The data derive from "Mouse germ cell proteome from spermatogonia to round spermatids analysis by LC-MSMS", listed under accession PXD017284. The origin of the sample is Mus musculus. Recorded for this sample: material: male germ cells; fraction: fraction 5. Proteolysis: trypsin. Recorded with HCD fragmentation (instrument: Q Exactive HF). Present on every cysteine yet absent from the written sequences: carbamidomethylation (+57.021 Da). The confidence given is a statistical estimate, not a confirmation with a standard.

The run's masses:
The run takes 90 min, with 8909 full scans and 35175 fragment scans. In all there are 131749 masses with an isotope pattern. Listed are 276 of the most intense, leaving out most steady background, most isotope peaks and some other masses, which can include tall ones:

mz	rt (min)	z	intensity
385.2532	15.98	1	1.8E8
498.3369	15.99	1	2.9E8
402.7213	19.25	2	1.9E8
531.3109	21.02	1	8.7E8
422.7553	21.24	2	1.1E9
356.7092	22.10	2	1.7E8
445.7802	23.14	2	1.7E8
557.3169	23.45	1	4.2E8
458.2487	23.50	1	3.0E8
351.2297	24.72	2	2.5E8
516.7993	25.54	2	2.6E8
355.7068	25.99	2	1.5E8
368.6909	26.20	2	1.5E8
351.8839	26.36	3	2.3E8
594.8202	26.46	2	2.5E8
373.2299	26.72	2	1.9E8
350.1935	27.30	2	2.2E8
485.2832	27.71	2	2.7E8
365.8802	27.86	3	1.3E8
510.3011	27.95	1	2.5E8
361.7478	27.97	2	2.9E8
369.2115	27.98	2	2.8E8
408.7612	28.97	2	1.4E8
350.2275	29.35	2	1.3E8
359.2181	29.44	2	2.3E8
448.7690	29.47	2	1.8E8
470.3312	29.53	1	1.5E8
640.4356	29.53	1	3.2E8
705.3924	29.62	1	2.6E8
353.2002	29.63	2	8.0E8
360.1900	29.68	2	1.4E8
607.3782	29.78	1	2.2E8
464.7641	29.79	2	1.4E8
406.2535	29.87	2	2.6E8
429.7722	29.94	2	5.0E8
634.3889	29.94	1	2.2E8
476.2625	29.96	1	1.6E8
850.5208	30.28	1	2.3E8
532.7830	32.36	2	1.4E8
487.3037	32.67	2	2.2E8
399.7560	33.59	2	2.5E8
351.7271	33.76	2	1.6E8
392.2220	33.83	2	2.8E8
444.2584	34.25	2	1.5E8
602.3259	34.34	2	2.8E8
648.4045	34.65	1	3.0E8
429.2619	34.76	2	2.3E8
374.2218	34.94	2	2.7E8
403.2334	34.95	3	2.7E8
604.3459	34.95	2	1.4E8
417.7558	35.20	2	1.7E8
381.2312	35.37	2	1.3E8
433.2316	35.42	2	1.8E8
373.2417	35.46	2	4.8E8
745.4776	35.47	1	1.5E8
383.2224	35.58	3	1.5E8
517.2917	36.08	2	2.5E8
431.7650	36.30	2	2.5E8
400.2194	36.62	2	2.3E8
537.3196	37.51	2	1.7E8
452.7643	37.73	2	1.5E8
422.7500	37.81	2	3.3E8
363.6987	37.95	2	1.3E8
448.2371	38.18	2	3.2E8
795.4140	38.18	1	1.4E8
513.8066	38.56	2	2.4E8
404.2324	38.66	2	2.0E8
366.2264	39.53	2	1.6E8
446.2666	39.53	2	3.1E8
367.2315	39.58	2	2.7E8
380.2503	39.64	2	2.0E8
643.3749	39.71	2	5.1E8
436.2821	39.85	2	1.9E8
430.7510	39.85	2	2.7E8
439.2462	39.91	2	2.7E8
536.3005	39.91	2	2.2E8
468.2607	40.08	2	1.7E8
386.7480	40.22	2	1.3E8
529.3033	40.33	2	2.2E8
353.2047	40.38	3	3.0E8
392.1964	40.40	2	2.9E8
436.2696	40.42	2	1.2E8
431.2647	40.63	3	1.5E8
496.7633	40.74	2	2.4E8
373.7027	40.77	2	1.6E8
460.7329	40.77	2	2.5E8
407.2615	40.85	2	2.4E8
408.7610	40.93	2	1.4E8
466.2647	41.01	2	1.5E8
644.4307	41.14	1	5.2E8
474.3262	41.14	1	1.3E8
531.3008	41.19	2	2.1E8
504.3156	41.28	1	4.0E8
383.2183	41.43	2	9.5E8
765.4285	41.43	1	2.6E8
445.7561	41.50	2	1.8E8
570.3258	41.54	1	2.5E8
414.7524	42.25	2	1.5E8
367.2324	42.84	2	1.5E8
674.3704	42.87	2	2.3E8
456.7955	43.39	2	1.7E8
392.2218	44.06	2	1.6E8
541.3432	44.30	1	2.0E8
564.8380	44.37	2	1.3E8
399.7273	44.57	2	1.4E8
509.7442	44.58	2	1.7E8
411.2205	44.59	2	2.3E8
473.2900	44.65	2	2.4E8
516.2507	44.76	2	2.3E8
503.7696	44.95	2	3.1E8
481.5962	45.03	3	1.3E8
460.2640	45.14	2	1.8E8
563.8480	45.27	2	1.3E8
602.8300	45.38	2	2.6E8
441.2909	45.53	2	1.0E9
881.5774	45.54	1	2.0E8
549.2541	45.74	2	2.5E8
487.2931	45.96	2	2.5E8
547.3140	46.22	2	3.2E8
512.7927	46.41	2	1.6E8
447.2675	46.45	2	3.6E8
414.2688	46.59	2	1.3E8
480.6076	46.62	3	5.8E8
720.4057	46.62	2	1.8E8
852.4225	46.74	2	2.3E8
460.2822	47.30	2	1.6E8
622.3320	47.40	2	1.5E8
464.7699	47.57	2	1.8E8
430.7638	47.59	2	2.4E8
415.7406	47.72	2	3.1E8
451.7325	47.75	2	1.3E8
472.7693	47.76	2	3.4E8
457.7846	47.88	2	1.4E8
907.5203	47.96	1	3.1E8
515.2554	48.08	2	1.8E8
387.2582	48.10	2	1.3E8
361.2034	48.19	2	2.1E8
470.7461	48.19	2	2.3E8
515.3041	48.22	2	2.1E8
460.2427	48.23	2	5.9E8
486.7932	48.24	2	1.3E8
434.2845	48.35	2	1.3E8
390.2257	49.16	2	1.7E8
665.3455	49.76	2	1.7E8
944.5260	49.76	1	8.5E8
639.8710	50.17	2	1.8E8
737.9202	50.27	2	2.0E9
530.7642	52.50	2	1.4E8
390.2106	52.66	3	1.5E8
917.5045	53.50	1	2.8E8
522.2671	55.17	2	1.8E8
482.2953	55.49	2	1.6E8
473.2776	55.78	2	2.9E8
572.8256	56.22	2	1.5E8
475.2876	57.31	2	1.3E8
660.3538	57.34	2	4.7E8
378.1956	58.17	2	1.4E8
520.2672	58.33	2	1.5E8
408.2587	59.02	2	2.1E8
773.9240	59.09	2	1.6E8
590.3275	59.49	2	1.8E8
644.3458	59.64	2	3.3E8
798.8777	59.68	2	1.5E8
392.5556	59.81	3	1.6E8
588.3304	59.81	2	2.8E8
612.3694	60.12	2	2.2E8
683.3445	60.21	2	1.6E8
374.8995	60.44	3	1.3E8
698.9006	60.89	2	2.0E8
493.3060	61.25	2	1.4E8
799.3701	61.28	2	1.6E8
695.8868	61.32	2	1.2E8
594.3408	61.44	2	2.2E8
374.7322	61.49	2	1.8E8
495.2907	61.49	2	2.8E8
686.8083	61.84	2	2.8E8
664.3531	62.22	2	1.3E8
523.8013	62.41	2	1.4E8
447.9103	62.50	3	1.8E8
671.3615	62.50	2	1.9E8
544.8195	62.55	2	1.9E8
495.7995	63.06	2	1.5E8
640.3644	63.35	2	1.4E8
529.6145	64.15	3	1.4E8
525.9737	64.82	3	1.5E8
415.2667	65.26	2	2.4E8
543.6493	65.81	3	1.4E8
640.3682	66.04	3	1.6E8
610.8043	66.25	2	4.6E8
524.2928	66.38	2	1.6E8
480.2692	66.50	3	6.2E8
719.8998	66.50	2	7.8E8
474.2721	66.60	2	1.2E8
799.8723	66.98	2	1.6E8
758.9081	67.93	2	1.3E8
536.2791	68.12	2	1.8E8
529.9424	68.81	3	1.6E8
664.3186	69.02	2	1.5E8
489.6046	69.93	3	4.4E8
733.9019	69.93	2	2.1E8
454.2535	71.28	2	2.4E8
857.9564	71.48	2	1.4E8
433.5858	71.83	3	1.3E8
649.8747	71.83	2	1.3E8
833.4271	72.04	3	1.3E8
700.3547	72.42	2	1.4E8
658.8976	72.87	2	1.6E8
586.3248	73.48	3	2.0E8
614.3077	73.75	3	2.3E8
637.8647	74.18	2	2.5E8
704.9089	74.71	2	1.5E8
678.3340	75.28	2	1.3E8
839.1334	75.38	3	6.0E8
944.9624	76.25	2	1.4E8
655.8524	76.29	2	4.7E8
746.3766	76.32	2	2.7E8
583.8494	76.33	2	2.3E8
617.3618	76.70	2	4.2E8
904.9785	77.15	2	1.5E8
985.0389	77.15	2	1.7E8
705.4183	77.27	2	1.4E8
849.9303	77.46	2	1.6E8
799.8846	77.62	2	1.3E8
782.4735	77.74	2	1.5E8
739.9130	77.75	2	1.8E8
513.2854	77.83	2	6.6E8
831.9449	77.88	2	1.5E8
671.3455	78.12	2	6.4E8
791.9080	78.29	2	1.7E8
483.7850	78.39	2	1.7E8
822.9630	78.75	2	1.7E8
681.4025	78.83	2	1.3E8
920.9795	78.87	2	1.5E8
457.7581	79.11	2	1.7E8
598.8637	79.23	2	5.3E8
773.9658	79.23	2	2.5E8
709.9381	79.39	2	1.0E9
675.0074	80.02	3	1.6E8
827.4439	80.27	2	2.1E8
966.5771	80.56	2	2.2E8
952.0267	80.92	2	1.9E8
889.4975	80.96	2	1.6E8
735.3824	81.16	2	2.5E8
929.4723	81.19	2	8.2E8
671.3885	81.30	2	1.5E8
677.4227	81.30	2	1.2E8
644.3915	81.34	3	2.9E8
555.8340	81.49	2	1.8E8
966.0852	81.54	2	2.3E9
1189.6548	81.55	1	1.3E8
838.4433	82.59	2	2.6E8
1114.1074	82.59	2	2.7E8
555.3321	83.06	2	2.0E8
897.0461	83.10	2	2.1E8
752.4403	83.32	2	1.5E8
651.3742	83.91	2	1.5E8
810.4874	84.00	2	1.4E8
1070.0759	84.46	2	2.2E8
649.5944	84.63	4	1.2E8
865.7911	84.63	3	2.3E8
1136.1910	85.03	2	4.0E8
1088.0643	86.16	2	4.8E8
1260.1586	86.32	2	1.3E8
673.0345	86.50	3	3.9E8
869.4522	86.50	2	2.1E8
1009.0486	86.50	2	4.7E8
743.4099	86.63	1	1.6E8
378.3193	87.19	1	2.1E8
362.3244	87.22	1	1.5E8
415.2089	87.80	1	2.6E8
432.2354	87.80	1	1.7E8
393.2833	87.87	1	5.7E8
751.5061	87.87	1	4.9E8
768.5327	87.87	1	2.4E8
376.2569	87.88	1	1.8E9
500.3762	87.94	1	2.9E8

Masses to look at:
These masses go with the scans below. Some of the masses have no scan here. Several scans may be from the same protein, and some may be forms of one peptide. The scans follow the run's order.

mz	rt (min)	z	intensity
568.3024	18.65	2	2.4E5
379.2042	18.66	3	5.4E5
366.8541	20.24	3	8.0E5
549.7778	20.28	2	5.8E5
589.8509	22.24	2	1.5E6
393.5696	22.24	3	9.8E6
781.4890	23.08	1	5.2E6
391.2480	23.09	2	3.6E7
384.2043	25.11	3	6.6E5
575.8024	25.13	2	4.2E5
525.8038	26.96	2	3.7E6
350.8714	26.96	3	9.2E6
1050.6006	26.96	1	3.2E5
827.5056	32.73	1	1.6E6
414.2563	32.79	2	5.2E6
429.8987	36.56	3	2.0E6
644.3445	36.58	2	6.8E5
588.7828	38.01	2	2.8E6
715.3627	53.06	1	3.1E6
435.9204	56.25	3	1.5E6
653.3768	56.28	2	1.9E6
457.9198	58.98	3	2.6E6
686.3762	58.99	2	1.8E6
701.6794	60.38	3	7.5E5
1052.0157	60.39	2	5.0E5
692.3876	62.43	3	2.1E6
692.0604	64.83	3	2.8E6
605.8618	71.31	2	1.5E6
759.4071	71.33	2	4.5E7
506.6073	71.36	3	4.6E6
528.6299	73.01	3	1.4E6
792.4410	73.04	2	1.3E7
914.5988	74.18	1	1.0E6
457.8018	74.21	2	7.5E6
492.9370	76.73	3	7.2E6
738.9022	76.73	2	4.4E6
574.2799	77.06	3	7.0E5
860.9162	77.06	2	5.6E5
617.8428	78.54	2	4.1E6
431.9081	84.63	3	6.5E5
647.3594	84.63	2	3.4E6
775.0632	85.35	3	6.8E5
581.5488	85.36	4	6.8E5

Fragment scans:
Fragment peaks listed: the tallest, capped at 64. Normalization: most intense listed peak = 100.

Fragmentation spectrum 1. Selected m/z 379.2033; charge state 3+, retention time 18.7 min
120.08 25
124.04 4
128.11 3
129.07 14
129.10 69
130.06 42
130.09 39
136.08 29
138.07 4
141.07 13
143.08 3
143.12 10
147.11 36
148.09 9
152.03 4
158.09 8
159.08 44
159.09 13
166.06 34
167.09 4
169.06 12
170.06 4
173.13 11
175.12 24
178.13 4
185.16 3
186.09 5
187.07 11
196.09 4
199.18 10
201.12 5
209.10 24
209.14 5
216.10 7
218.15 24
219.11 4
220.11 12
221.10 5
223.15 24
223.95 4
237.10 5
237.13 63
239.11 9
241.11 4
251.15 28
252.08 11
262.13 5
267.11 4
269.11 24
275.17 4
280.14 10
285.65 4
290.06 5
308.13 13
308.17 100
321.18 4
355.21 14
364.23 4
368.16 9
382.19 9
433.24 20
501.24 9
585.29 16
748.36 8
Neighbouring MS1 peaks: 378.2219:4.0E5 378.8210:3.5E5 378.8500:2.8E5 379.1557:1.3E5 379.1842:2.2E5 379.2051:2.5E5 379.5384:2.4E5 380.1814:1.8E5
Fragment ions: y1-H2O = 129.10 | y1-NH3 = 130.09 | y1 = 147.11 | y2-NH3 = 201.12 | y2 = 218.15 | a2 = 241.11 | b2 = 269.11 | y3 = 275.17 | y6++ = 285.65 | b3 = 382.19 | y5 = 433.24
Candidates, best first:
1. MHLLAHSAGAK (secure)

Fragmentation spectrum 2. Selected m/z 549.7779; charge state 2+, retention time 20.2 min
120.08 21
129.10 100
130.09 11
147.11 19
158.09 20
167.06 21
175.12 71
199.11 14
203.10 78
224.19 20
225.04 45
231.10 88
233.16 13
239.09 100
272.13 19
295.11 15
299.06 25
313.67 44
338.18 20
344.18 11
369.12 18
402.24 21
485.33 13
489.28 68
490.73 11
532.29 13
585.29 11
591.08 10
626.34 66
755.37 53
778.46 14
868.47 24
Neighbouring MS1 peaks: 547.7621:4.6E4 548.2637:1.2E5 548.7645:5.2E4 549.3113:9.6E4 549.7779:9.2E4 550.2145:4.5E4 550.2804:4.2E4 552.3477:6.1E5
Fragment ions: y1-NH3 = 158.09 | y1 = 175.12 | a2 = 203.10 | b2 = 231.10 | y6++ = 313.67 | b3 = 344.18 | y4 = 402.24 | y5 = 489.28 | y6 = 626.34 | y7 = 755.37 | y8 = 868.47
Candidates, best first:
1. TELEHSGIGR (secure)

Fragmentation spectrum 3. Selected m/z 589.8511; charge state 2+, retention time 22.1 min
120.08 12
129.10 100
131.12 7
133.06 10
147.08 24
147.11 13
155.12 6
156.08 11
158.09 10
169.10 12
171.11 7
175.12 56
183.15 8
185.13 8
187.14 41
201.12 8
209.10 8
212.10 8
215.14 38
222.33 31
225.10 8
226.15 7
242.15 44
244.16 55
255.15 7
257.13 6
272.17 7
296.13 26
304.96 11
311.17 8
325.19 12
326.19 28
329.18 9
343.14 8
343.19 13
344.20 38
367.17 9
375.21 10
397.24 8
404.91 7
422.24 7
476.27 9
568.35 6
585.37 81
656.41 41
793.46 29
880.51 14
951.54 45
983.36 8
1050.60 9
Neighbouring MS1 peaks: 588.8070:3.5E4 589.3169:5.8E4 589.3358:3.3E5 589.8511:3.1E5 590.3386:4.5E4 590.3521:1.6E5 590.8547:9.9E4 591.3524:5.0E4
Fragment ions: y1-NH3 = 158.09 | y1 = 175.12 | int(ASH) = 296.13 | int(ASHA) = 367.17 | y7++ = 397.24 | y9++ = 476.27 | y5-NH3 = 568.35 | y5 = 585.37 | y6 = 656.41 | y7 = 793.46 | y8 = 880.51 | y9 = 951.54 | y10 = 1050.60
Candidates, best first:
1. KVASHAPSLLR (secure)

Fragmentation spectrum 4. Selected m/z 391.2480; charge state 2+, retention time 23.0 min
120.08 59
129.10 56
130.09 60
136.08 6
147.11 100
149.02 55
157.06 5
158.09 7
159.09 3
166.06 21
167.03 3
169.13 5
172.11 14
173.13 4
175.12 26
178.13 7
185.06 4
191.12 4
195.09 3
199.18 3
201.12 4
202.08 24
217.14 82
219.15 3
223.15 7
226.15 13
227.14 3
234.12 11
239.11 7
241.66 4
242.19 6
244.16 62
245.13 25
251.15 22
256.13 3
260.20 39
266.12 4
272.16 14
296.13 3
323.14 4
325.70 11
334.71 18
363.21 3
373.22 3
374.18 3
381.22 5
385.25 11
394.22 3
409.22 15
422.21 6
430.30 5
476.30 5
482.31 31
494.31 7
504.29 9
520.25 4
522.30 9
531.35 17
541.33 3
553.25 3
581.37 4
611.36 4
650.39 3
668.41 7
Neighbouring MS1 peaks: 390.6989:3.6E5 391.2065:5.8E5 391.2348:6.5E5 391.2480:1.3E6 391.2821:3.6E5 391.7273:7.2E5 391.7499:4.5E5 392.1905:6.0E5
Fragment ions: y1-H2O = 129.10 | y1-NH3 = 130.09 | y1 = 147.11 | a2 = 223.15 | y2-H2O = 242.19 | b2 = 251.15 | y2 = 260.20 | int(TGL) = 272.16 | int(HTG) = 296.13 | y6-H2O++ = 325.70 | y6++ = 334.71 | a4 = 381.22 | b4 = 409.22 | y4 = 430.30 | a5 = 494.31 | b5-H2O = 504.29 | b5 = 522.30 | y5 = 531.35 | y6-H2O = 650.39 | y6 = 668.41
Candidates, best first:
1. IHTGLLK (secure)

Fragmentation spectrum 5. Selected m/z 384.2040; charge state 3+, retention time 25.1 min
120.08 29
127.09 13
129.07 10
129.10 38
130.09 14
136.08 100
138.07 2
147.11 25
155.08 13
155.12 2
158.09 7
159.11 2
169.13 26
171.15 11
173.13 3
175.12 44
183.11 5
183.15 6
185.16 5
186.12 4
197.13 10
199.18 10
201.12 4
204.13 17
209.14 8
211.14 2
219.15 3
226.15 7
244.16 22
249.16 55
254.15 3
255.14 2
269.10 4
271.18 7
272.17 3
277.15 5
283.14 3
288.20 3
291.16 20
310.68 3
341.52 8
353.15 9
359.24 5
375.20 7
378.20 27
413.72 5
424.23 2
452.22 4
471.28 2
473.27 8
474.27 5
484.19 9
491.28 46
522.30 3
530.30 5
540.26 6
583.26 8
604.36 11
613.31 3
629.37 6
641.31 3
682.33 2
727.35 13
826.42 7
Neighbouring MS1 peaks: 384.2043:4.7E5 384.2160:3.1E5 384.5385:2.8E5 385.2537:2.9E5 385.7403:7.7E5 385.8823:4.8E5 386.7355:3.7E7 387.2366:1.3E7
Fragment ions: b2 = 129.07 | y1-H2O = 129.10 | y1-NH3 = 130.09 | y1 = 147.11 | y2-H2O = 226.15 | y2 = 244.16 | y9+++ = 341.52 | y3 = 375.20 | y7++ = 413.72 | y5 = 613.31 | y6 = 727.35 | y7 = 826.42
Candidates, best first:
1. AGPVVNTHMPK (secure)

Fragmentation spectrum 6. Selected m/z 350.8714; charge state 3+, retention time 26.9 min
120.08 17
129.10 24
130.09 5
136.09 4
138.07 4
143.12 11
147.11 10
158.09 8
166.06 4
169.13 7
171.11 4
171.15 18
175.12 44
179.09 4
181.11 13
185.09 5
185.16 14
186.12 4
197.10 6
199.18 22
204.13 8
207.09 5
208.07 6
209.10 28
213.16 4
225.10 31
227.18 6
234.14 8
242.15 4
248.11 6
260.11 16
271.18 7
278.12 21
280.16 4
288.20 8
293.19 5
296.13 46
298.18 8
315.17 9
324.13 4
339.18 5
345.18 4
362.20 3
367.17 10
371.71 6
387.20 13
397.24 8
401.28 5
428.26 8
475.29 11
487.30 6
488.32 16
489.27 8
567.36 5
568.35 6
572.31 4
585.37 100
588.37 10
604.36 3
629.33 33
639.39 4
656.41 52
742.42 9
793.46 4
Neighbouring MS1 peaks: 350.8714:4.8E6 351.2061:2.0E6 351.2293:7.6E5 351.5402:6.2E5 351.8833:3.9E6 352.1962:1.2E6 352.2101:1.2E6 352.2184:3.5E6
Relative to scan 3, this peptide measures about 128.10 Da lighter. The peaks in common include scan 3's y1, y5, y6, y7 and y7++.
Fragment ions: a2 = 143.12 | y1-NH3 = 158.09 | b2 = 171.11 | y1 = 175.12 | y2-NH3 = 271.18 | int(ASH-H2O) = 278.12 | int(PSL-H2O) = 280.16 | y2 = 288.20 | y5++ = 293.19 | int(ASH) = 296.13 | int(PSL) = 298.18 | y7++ = 397.24 | y3 = 401.28 | y4 = 488.32 | y5-H2O = 567.36 | y5 = 585.37 | y6-NH3 = 639.39 | y6 = 656.41 | y7 = 793.46
Candidates, best first:
1. VASHAPSLLR (secure)

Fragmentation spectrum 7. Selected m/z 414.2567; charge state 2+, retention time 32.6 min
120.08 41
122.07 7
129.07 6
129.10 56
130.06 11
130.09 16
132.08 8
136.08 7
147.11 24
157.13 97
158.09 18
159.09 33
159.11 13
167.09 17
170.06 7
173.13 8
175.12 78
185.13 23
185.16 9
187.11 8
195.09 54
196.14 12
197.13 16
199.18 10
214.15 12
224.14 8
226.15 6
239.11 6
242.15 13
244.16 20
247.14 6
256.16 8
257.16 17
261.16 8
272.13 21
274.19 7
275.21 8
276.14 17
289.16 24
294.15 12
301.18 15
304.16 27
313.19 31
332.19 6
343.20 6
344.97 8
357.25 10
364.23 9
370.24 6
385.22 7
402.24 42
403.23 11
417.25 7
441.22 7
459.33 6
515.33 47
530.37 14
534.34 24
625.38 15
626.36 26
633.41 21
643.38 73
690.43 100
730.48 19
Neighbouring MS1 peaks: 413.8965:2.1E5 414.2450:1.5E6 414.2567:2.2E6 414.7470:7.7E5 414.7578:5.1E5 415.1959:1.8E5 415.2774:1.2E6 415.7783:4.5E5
Fragment ions: a2 = 157.13 | y1-NH3 = 158.09 | y1 = 175.12 | b2 = 185.13 | y2-NH3 = 272.13 | y2 = 289.16 | y3-NH3 = 385.22 | y3 = 402.24 | y4 = 515.33 | y5-NH3 = 626.36 | y5 = 643.38
Candidates, best first:
1. AIQIINR (secure)
Further peaks fit a co-eluting peptide: HGVFLVR (2+), giving b2 = 195.09 | y2 = 274.19 | b3 = 294.15 | b4 = 441.22 | y4 = 534.34 | y5 = 633.41 | y6 = 690.43

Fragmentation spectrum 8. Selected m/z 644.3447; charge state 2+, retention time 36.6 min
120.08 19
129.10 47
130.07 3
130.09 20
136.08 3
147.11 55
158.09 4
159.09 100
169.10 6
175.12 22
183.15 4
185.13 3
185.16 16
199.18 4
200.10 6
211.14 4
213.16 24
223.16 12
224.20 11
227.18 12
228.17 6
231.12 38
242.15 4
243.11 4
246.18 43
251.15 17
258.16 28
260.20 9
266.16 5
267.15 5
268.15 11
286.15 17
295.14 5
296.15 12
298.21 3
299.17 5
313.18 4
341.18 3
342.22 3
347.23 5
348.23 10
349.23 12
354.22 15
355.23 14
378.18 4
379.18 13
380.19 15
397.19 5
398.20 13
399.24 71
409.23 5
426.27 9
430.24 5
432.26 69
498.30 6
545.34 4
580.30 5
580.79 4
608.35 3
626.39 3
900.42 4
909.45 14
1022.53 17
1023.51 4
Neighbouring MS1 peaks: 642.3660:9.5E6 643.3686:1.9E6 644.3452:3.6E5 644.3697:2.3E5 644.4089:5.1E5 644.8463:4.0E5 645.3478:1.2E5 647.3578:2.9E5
Fragment ions: F immonium = 120.08 | y1-H2O = 129.10 | y1-NH3 = 130.09 | y1 = 147.11 | y2 = 260.20 | b2 = 266.16 | y9++ = 580.30 | y7 = 909.45 | y8 = 1022.53
Candidates, best first:
1. KHLEFMNQLK (secure)

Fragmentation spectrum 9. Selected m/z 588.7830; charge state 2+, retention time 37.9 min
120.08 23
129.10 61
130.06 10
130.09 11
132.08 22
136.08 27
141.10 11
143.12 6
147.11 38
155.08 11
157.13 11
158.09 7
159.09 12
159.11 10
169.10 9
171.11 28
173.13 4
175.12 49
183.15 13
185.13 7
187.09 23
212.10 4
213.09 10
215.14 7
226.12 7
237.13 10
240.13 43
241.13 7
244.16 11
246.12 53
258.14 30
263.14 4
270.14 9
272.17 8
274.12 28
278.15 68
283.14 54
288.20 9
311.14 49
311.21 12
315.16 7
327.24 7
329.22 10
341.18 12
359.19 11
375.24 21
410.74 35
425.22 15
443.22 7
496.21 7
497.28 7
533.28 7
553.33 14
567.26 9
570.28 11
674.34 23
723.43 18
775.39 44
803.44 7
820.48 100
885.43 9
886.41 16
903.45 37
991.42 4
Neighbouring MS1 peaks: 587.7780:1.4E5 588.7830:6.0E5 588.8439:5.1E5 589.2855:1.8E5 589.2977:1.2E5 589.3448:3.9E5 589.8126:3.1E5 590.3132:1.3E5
Fragment ions: y1-NH3 = 158.09 | W immonium = 159.09 | y1 = 175.12 | a2 = 246.12 | b2 = 274.12 | y2 = 288.20 | y3 = 375.24 | y8-H2O++ = 443.22 | y5-NH3 = 570.28 | y6 = 674.34 | y7 = 775.39 | y8-H2O = 885.43 | y8 = 903.45
Candidates, best first:
1. SWQTSPDSLR (secure)

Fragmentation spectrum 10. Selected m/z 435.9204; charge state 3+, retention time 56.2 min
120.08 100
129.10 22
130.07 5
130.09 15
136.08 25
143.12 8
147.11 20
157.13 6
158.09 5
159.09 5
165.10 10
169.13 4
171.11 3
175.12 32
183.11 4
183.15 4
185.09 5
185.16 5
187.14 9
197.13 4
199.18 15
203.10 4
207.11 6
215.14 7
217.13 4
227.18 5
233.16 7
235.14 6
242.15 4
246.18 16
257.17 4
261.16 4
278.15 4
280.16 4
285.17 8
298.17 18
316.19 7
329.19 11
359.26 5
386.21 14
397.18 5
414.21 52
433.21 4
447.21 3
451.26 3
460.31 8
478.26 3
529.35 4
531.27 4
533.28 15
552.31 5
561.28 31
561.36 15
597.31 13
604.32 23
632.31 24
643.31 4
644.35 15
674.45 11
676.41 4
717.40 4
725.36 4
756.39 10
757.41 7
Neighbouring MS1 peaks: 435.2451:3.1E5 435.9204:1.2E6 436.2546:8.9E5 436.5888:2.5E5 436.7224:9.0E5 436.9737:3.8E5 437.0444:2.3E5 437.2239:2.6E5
Fragment ions: F immonium = 120.08 | y1-H2O = 129.10 | y1-NH3 = 130.09 | y1 = 147.11 | int(TT-H2O) = 185.09 | int(LT-CO) = 187.14 | int(LT-H2O) = 197.13 | int(TT) = 203.10 | int(LT) = 215.14 | y2 = 246.18 | a3 = 257.17 | b3 = 285.17 | int(LTT-H2O) = 298.17 | int(LTT) = 316.19 | y3 = 359.26 | a4 = 386.21 | b4-NH3 = 397.18 | b4 = 414.21 | y4 = 460.31 | a5 = 533.28 | b5 = 561.28 | y5 = 561.36 | a6 = 604.32 | b6 = 632.31 | y6 = 674.45
Candidates, best first:
1. RGAEFALTTIVK (secure)

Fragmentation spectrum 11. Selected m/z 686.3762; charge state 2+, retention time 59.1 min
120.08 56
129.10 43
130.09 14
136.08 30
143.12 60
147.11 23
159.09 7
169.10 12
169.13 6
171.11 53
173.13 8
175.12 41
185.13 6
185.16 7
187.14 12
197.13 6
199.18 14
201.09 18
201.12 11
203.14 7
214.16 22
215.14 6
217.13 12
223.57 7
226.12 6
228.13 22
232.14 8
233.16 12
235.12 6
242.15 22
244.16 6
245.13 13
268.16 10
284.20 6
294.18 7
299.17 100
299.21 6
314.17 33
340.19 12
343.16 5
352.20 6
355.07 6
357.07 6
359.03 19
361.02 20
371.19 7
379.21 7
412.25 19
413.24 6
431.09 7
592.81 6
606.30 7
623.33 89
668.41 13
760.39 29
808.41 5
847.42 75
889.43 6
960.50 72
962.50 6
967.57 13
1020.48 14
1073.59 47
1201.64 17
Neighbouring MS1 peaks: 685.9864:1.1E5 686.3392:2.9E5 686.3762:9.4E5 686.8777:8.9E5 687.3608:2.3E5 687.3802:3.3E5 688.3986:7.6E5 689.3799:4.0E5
Fragment ions: F immonium = 120.08 | a2 = 143.12 | b2 = 171.11 | int(IS-CO) = 173.13 | y1 = 175.12 | int(IS) = 201.12 | int(QI-CO) = 214.16 | int(PF-CO) = 217.13 | int(VQ) = 228.13 | y2 = 232.14 | int(HP) = 235.12 | int(QI) = 242.15 | int(PF) = 245.13 | b3 = 299.17 | y3 = 379.21 | b4 = 412.25 | y10-NH3++ = 592.81 | y5-NH3 = 606.30 | y5 = 623.33 | y6 = 760.39 | y7 = 847.42 | y8 = 960.50 | y9 = 1073.59 | y10 = 1201.64
Candidates, best first:
1. AVQIISHPFFGR (secure)

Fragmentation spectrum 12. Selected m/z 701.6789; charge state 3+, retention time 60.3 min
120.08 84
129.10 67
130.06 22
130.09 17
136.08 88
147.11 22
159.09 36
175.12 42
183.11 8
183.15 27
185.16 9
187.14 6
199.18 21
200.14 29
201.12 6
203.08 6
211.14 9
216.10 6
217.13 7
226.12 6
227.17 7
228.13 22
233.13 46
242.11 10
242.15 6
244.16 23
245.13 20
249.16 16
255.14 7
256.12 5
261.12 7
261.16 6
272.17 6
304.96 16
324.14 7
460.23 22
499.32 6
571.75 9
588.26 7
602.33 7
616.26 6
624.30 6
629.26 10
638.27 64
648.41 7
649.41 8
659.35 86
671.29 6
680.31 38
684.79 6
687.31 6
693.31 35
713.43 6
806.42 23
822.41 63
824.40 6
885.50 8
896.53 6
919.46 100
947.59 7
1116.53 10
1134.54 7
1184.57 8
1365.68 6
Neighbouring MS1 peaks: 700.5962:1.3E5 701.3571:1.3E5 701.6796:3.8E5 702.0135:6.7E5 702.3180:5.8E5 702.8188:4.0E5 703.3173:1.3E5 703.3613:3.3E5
Fragment ions: F immonium = 120.08 | Y immonium = 136.08 | y1 = 175.12 | int(LS-H2O) = 183.11 | int(LS) = 201.12 | int(GGT) = 216.10 | int(PY-CO) = 233.13 | int(QI) = 242.15 | int(PY) = 261.12 | y8++ = 460.23 | b5 = 499.32 | y5 = 602.33 | b6 = 659.35 | b7 = 806.42 | y7 = 822.41 | y8 = 919.46 | y11-H2O = 1116.53 | y11 = 1134.54 | b11 = 1184.57
Candidates, best first:
1. KLSVACFYGGTPYGGQIER (probable)

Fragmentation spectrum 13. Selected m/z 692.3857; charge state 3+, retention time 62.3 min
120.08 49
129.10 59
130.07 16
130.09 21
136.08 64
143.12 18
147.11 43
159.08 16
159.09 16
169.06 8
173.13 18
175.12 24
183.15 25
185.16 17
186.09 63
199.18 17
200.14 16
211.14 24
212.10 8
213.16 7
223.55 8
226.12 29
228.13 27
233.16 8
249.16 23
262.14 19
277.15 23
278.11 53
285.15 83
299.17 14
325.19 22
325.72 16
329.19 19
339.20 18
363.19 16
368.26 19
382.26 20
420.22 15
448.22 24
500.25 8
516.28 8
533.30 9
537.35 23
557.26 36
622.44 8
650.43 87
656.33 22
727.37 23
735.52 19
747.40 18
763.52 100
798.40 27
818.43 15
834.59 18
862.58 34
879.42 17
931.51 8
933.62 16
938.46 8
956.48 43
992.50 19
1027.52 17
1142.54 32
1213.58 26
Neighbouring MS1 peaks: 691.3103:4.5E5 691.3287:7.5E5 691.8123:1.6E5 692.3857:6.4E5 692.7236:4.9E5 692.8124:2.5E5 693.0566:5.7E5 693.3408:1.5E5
Fragment ions: y1-H2O = 129.10 | y1-NH3 = 130.09 | y1 = 147.11 | int(AVG) = 228.13 | y2 = 262.14 | int(AAVG) = 299.17 | b6++ = 325.72 | y3 = 363.19 | b7++ = 382.26 | y4 = 500.25 | b5 = 537.35 | y5 = 557.26 | a6 = 622.44 | b6 = 650.43 | y6 = 656.33 | y7 = 727.37 | a7 = 735.52 | b7 = 763.52 | y8 = 798.40 | a8 = 834.59 | b8 = 862.58 | y19++ = 931.51 | b9 = 933.62 | y10-H2O = 938.46 | y10 = 956.48 | y11 = 1027.52 | y12 = 1142.54 | y13 = 1213.58
Candidates, best first:
1. GRLPLLLVAN[Deamidated]AGTAAVGHTDK (secure)

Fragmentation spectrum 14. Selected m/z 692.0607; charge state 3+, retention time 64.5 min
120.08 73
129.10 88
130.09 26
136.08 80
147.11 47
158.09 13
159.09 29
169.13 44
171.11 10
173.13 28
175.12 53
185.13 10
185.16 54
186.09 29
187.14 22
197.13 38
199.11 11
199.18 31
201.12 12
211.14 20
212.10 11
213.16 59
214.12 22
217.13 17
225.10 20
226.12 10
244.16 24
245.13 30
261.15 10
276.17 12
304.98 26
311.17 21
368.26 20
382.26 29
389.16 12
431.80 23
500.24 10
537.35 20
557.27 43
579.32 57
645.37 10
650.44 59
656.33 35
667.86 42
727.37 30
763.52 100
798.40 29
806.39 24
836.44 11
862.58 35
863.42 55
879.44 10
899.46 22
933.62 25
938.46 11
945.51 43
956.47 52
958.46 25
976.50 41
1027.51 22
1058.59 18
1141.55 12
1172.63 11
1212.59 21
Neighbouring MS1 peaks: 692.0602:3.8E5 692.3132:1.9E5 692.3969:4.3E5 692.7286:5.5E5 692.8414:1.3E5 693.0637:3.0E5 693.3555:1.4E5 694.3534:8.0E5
Compared with scan 13, this peptide measures about 0.98 Da lighter. The peaks in common include that scan's y1, y4, y5, y6, y7, y8, y10 and y11. Moved by the same mass: scan 13's y12 to 1141.55, y13 to 1212.59.
Fragment ions: y1-H2O = 129.10 | y1-NH3 = 130.09 | y1 = 147.11 | b7++ = 382.26 | b8++ = 431.80 | y4 = 500.24 | b5 = 537.35 | y5 = 557.27 | b6 = 650.44 | y6 = 656.33 | y7 = 727.37 | b7 = 763.52 | y8 = 798.40 | b8 = 862.58 | y9 = 899.46 | b9 = 933.62 | y10-H2O = 938.46 | y10 = 956.47 | y11 = 1027.51 | y12 = 1141.55 | y13 = 1212.59
Candidates, best first:
1. GRLPLLLVANAGTAAVGHTDK (secure)

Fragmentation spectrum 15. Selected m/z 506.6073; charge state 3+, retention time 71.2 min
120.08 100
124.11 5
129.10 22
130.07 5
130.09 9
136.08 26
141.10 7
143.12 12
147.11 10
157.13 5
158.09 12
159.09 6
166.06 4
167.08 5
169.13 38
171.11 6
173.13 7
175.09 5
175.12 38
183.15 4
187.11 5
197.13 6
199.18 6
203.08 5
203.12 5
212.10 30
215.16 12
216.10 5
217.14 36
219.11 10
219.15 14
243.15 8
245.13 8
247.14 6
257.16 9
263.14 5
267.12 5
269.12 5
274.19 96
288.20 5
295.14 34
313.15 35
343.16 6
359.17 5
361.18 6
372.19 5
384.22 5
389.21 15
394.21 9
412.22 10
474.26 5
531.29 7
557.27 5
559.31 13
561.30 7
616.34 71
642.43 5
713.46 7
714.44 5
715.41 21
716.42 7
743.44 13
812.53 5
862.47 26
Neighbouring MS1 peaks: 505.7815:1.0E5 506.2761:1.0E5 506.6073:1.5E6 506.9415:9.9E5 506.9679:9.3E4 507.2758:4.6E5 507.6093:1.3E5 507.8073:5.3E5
Fragment ions: F immonium = 120.08 | int(GI-CO) = 143.12 | y1-NH3 = 158.09 | int(GI) = 171.11 | y1 = 175.12 | int(PN) = 212.10 | int(NT) = 216.10 | a2 = 217.14 | int(VF-CO) = 219.15 | b2 = 245.13 | int(VF) = 247.14 | y2-NH3 = 257.16 | y2 = 274.19 | int(PNT-H2O) = 295.14 | int(PNT) = 313.15 | int(GGID) = 343.16 | y3-NH3 = 372.19 | y3 = 389.21 | int(PNTV) = 412.22 | b5 = 557.27 | y5 = 559.31 | y6 = 616.34 | y7 = 715.41 | y8 = 862.47
Candidates, best first:
1. IMPNTVFVGGIDVR (secure)

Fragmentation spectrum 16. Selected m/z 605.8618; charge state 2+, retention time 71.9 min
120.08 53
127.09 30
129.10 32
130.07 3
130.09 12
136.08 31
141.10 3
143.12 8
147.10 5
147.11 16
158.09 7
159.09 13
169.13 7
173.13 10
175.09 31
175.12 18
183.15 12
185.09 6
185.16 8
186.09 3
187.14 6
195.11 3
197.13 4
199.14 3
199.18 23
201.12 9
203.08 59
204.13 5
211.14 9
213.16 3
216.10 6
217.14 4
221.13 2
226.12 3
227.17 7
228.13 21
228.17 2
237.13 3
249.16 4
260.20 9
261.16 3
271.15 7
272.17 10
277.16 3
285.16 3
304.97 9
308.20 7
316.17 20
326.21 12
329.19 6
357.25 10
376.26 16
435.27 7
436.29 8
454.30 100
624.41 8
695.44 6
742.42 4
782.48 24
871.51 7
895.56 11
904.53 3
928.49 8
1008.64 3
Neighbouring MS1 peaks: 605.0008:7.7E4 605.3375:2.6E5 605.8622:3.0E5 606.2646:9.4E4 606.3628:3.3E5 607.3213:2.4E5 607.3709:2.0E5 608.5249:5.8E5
Fragment ions: y1-H2O = 129.10 | y1-NH3 = 130.09 | y1 = 147.11 | a2 = 175.09 | b2 = 203.08 | int(SAG) = 216.10 | y2 = 260.20 | int(LPP) = 308.20 | b3 = 316.17 | y3 = 357.25 | y4-H2O = 436.29 | y4 = 454.30 | y6 = 624.41 | y7 = 695.44 | y8 = 782.48 | y9 = 895.56 | y10 = 1008.64
Candidates, best first:
1. AMLISAGLPPLK (secure)

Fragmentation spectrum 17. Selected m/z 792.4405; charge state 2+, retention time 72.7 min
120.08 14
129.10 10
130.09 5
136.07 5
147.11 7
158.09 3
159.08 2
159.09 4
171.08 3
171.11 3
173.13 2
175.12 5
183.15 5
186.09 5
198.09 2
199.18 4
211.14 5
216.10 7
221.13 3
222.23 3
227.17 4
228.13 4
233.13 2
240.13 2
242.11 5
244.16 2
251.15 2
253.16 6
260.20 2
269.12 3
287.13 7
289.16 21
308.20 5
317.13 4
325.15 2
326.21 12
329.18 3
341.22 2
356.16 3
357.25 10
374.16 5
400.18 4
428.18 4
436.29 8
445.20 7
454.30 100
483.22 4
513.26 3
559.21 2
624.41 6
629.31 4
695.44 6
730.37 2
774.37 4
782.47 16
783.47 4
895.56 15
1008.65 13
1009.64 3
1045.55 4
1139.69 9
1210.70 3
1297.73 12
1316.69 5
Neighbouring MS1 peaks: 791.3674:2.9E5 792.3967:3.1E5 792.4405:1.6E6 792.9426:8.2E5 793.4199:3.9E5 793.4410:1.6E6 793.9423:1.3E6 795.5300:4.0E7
Against scan 16, this peptide measures about 373.16 Da heavier. Recurring here: that scan's y2, y3, y4, y6, y7, y8, y9 and y10.
Fragment ions: y1-H2O = 129.10 | y1-NH3 = 130.09 | y1 = 147.11 | int(NA-CO) = 158.09 | b2 = 159.08 | int(GL) = 171.11 | int(LP-CO) = 183.15 | int(NA) = 186.09 | int(TN-H2O) = 198.09 | int(LI-CO) = 199.18 | int(LP) = 211.14 | int(TN) = 216.10 | int(LI) = 227.17 | b3-H2O = 242.11 | y2 = 260.20 | int(TNA-H2O) = 269.12 | int(TNA) = 287.13 | int(LPP) = 308.20 | int(NAM) = 317.13 | int(ISAG) = 329.18 | b4-H2O = 356.16 | y3 = 357.25 | b4 = 374.16 | b5-NH3 = 428.18 | y4-H2O = 436.29 | b5 = 445.20 | y4 = 454.30 | b6-NH3 = 559.21 | y6 = 624.41 | y7 = 695.44 | y8 = 782.47 | y9 = 895.56 | y10 = 1008.65 | y11 = 1139.69 | y12 = 1210.70
Candidates, best first:
1. ASTNAMLISAGLPPLK (secure)

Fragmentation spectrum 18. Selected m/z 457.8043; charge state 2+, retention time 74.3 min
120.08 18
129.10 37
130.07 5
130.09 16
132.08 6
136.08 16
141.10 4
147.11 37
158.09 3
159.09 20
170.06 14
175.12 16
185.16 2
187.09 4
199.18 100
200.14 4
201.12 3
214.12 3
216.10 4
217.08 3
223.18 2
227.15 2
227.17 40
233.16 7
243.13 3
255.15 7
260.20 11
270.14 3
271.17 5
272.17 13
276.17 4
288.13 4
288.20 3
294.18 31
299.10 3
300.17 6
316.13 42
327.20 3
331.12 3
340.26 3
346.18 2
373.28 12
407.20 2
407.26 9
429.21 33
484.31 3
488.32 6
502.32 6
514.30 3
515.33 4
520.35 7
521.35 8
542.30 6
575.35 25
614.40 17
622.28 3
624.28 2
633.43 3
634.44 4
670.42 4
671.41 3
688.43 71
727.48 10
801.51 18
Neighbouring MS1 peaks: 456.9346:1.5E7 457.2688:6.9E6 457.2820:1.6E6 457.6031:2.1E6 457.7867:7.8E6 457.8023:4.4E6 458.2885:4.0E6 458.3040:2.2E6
Fragment ions: y1-NH3 = 158.09 | y1 = 175.12 | a2 = 199.18 | b2 = 227.17 | y2-NH3 = 271.17 | y2 = 288.20 | b3 = 340.26 | y4 = 488.32 | y5 = 575.35 | y6-H2O = 670.42 | y6-NH3 = 671.41 | y6 = 688.43 | y7 = 801.51
Candidates, best first:
1. ILLSSLLR (probable)
Further peaks fit a co-eluting peptide: YKDTNLLILFK (3+), giving y1 = 147.11 | y2 = 294.18 | y3 = 407.26 | y4 = 520.35 | b5 = 622.28 | y5 = 633.43

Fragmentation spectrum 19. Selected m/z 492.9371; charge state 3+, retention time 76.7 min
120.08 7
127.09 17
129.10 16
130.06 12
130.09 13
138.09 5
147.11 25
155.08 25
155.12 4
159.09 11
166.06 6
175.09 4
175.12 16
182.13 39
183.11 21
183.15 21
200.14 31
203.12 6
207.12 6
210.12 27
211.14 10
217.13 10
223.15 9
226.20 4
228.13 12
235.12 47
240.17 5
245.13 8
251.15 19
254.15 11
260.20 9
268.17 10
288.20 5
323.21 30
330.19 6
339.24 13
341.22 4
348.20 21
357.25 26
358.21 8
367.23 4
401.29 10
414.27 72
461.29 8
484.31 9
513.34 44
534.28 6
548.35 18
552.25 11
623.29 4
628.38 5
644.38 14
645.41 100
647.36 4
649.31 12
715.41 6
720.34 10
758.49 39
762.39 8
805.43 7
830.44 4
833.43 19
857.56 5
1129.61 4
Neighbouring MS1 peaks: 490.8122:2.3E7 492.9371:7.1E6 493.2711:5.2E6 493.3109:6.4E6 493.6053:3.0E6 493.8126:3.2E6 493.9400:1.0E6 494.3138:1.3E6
Fragment ions: y1-H2O = 129.10 | y1-NH3 = 130.09 | y1 = 147.11 | W immonium = 159.09 | a2 = 183.15 | b2 = 211.14 | int(VGP) = 254.15 | y2 = 260.20 | int(GPL) = 268.17 | b3-H2O = 330.19 | y3-H2O = 339.24 | b3 = 348.20 | y3 = 357.25 | y7++ = 358.21 | int(VGPL) = 367.23 | y4 = 414.27 | b4 = 461.29 | y5 = 513.34 | int(PHLW) = 534.28 | int(HLWD) = 552.25 | y6 = 644.38 | b5 = 647.36 | int(PHLWD) = 649.31 | y7 = 715.41 | int(PHLWDA) = 720.34 | b6 = 762.39 | a7 = 805.43 | y8 = 830.44 | b7 = 833.43 | y10 = 1129.61
Candidates, best first:
1. LPHLWDAMVGPLK (secure)

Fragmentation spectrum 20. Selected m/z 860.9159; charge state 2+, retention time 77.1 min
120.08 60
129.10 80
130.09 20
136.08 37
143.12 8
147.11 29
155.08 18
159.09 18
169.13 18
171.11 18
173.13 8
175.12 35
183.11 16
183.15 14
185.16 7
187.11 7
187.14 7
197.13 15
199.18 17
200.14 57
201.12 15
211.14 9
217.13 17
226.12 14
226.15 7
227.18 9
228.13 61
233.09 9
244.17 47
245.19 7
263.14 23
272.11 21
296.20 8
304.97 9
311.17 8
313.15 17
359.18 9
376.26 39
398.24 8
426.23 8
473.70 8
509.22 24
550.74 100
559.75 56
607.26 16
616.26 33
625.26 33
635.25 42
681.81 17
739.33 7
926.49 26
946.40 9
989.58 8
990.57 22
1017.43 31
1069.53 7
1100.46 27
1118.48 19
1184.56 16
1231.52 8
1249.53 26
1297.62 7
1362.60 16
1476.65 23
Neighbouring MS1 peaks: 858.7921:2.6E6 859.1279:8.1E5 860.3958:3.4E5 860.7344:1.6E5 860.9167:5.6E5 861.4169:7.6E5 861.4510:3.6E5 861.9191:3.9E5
Fragment ions: y2-H2O = 227.18 | y2 = 245.19 | int(MLN) = 359.18 | b9++ = 473.70 | b10++ = 509.22 | b11-H2O++ = 550.74 | b11++ = 559.75 | a6 = 607.26 | b12-H2O++ = 616.26 | b12++ = 625.26 | b6 = 635.25 | b13++ = 681.81 | b9 = 946.40 | b10 = 1017.43 | b11-H2O = 1100.46 | b11 = 1118.48 | b12-H2O = 1231.52 | b12 = 1249.53 | b13 = 1362.60 | b14 = 1476.65
Candidates, best first:
1. TSGHDHPDVATMLNIL (probable)

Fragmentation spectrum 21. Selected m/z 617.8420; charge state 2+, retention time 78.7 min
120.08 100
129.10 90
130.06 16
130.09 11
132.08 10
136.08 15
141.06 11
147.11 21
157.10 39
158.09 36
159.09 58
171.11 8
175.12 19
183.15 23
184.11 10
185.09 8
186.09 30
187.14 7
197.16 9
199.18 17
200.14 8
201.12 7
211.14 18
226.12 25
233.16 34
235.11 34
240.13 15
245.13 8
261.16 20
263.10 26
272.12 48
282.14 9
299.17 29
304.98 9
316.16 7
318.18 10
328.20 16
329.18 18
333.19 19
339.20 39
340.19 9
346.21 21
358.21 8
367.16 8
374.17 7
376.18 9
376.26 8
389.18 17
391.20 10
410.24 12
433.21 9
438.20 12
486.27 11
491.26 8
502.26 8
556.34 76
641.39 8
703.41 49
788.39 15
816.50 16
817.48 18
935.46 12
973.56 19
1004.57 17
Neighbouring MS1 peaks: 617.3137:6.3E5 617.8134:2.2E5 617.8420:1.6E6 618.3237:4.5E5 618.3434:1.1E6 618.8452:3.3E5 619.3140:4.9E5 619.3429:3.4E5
Fragment ions: F immonium = 120.08 | a2 = 129.10 | y1-NH3 = 130.09 | y1 = 147.11 | b2 = 157.10 | y2-H2O = 200.14 | y2-NH3 = 201.12 | b3 = 272.12 | y3-H2O = 328.20 | y3-NH3 = 329.18 | int(PIQ) = 339.20 | y3 = 346.21 | int(LFP) = 358.21 | int(N[Deamidated]FL) = 376.18 | int(PIQA) = 410.24 | y5 = 556.34 | y6 = 703.41 | y7 = 816.50
Candidates, best first:
1. GVN[Deamidated]FLFPIQAK (secure)

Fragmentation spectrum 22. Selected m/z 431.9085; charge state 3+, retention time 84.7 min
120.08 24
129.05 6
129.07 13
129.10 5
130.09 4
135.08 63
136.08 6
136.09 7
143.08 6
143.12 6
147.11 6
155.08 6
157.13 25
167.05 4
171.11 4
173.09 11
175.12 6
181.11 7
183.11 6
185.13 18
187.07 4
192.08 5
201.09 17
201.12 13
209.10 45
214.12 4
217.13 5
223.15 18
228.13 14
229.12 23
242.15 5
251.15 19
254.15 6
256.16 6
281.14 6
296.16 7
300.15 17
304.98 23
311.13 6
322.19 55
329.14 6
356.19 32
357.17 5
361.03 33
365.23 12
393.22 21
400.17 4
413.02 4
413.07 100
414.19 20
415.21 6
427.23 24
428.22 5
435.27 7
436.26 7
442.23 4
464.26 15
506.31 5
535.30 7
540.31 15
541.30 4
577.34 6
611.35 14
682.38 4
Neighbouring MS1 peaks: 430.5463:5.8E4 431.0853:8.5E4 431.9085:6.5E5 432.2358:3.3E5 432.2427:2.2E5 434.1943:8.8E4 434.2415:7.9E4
Fragment ions: b2 = 129.07 | y2-H2O = 201.12 | y4++ = 214.12 | b3 = 228.13 | y3 = 356.19 | b4 = 357.17 | y4 = 427.23 | y5 = 540.31 | b6 = 541.30 | y6 = 611.35 | y7 = 682.38
Candidates, best first:
1. GAVEALAAALAHIS (secure)

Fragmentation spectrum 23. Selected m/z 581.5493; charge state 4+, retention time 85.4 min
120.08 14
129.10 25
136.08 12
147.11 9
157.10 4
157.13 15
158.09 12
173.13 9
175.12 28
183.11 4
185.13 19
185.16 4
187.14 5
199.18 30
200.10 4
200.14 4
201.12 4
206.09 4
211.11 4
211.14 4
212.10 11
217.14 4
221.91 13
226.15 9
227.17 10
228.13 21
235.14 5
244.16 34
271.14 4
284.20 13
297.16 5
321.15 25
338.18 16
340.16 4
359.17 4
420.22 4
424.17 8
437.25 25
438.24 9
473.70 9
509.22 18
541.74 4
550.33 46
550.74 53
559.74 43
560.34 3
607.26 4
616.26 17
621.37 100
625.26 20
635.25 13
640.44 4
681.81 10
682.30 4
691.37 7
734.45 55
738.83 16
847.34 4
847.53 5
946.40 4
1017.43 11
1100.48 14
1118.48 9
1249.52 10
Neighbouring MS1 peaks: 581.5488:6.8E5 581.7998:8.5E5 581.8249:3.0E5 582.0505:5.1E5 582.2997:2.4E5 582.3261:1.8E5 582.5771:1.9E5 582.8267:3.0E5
Against scan 20, this peptide measures about 602.35 Da heavier. Recurring here: scan 20's b9++, b10, b10++, b11, b11++, b12, b12++ and b13++. Shifted by that mass: scan 20's y2 to 847.53 (y7 here).
Fragment ions: Y immonium = 136.08 | int(LA-CO) = 157.13 | y1-NH3 = 158.09 | y1 = 175.12 | int(LA) = 185.13 | int(IL-CO) = 199.18 | int(LN-CO) = 200.14 | int(IL) = 227.17 | int(LN) = 228.13 | int(ALV) = 284.20 | y2-NH3 = 321.15 | y2 = 338.18 | int(MLN) = 359.17 | y3-NH3 = 420.22 | b8++ = 424.17 | y3 = 437.25 | b9++ = 473.70 | b10++ = 509.22 | y4 = 550.33 | b11-H2O++ = 550.74 | b11++ = 559.74 | a6 = 607.26 | b12-H2O++ = 616.26 | y5 = 621.37 | b12++ = 625.26 | b6 = 635.25 | b13++ = 681.81 | y6 = 734.45 | b14++ = 738.83 | b8 = 847.34 | y7 = 847.53 | b9 = 946.40 | b10 = 1017.43 | b11-H2O = 1100.48 | b11 = 1118.48 | b12 = 1249.52
Candidates, best first:
1. TSGHDHPDVATMLNILALVYR (secure)

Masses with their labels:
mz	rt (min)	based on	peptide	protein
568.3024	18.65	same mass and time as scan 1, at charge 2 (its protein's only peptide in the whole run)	MHLLAHSAGAK	Zbtb16 (rests on one peptide)
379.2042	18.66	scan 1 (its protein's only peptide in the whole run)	MHLLAHSAGAK	Zbtb16 (rests on one peptide)
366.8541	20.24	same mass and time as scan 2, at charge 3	TELEHSGIGR	Mtor
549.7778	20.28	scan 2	TELEHSGIGR	Mtor
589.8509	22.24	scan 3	KVASHAPSLLR	Bid
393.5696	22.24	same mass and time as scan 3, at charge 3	KVASHAPSLLR	Bid
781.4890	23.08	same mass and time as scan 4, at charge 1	IHTGLLK	Pdxdc1
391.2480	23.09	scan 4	IHTGLLK	Pdxdc1
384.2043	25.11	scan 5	AGPVVNTHMPK	Sf3b4
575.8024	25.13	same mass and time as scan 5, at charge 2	AGPVVNTHMPK	Sf3b4
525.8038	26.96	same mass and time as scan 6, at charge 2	VASHAPSLLR	Bid
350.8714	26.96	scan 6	VASHAPSLLR	Bid
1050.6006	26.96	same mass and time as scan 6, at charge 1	VASHAPSLLR	Bid
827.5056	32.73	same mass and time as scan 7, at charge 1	AIQIINR	Mtor
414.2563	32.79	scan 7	AIQIINR	Mtor
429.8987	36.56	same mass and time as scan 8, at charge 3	KHLEFMNQLK	Klc1
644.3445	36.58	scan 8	KHLEFMNQLK	Klc1
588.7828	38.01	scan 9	SWQTSPDSLR	Msi2
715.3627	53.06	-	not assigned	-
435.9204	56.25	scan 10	RGAEFALTTIVK	Btaf1
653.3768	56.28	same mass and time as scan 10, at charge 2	RGAEFALTTIVK	Btaf1
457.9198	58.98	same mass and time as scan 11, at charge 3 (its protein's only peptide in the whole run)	AVQIISHPFFGR	Edem3 (rests on one peptide)
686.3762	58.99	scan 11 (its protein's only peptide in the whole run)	AVQIISHPFFGR	Edem3 (rests on one peptide)
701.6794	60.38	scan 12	KLSVACFYGGTPYGGQIER	Ddx21
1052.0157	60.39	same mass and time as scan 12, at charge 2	KLSVACFYGGTPYGGQIER	Ddx21
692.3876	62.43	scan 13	GRLPLLLVAN[Deamidated]AGTAAVGHTDK	Pdxdc1
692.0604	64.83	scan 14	GRLPLLLVANAGTAAVGHTDK	Pdxdc1
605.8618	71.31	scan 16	AMLISAGLPPLK	Dhx15
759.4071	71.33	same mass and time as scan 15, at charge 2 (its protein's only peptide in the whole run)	IMPNTVFVGGIDVR	Dazl (rests on one peptide)
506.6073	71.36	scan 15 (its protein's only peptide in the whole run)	IMPNTVFVGGIDVR	Dazl (rests on one peptide)
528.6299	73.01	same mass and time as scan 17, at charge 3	ASTNAMLISAGLPPLK	Dhx15
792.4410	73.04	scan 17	ASTNAMLISAGLPPLK	Dhx15
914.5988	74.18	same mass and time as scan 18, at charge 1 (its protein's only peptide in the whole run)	ILLSSLLR	Nlrp4c (or a close relative) (rests on one peptide)
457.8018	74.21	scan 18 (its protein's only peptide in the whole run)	ILLSSLLR	Nlrp4c (or a close relative) (rests on one peptide)
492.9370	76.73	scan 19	LPHLWDAMVGPLK	Btaf1
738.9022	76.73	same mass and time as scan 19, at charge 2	LPHLWDAMVGPLK	Btaf1
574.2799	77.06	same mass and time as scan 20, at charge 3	TSGHDHPDVATMLNIL	Klc1 (or a close relative)
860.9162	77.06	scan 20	TSGHDHPDVATMLNIL	Klc1 (or a close relative)
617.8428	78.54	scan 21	GVN[Deamidated]FLFPIQAK	Ddx21
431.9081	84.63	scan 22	GAVEALAAALAHIS	Ddx21
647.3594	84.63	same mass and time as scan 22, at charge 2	GAVEALAAALAHIS	Ddx21
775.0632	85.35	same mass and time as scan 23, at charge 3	TSGHDHPDVATMLNILALVYR	Klc1 (or a close relative)
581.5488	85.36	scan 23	TSGHDHPDVATMLNILALVYR	Klc1 (or a close relative)

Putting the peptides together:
- Scans 2 and 7: 2 peptides of Serine/threonine-protein kinase mTOR (Mtor, Q9JLN9). These scans cover residues 739-748 and 2497-2503 of its 2549 residues.
- Scans 3 and 6: 2 peptides of BH3-interacting domain death agonist (Bid, P70444). These scans cover residues 158-168 of its 195 residues.
- Scans 4, 13 and 14: 2 peptides of Pyridoxal-dependent decarboxylase domain-containing protein 1 (Pdxdc1, Q99K01). These scans cover residues 232-252 and 544-550 of its 787 residues.
- Scans 8, 20 and 23: 3 peptides of Kinesin light chain 1 (Klc1, O88447). These scans cover residues 146-155 and 244-264 of its 541 residues. 2 of the peptides could also come from a close relative.
- Scans 10 and 19: 2 peptides of B-TFIID TATA-box binding protein associated factor 1 (Btaf1, E9QAE3). These scans cover residues 1024-1035 and 1045-1057 of its 1848 residues.
- Scans 12, 21 and 22: 3 peptides of Nucleolar RNA helicase 2 (Ddx21, Q9JIK5). These scans cover residues 277-287, 358-376 and 678-691 of its 851 residues.
- Scans 16 and 17: 2 peptides of ATP-dependent RNA helicase DHX15 (Dhx15, O35286). These scans cover residues 63-78 of its 795 residues.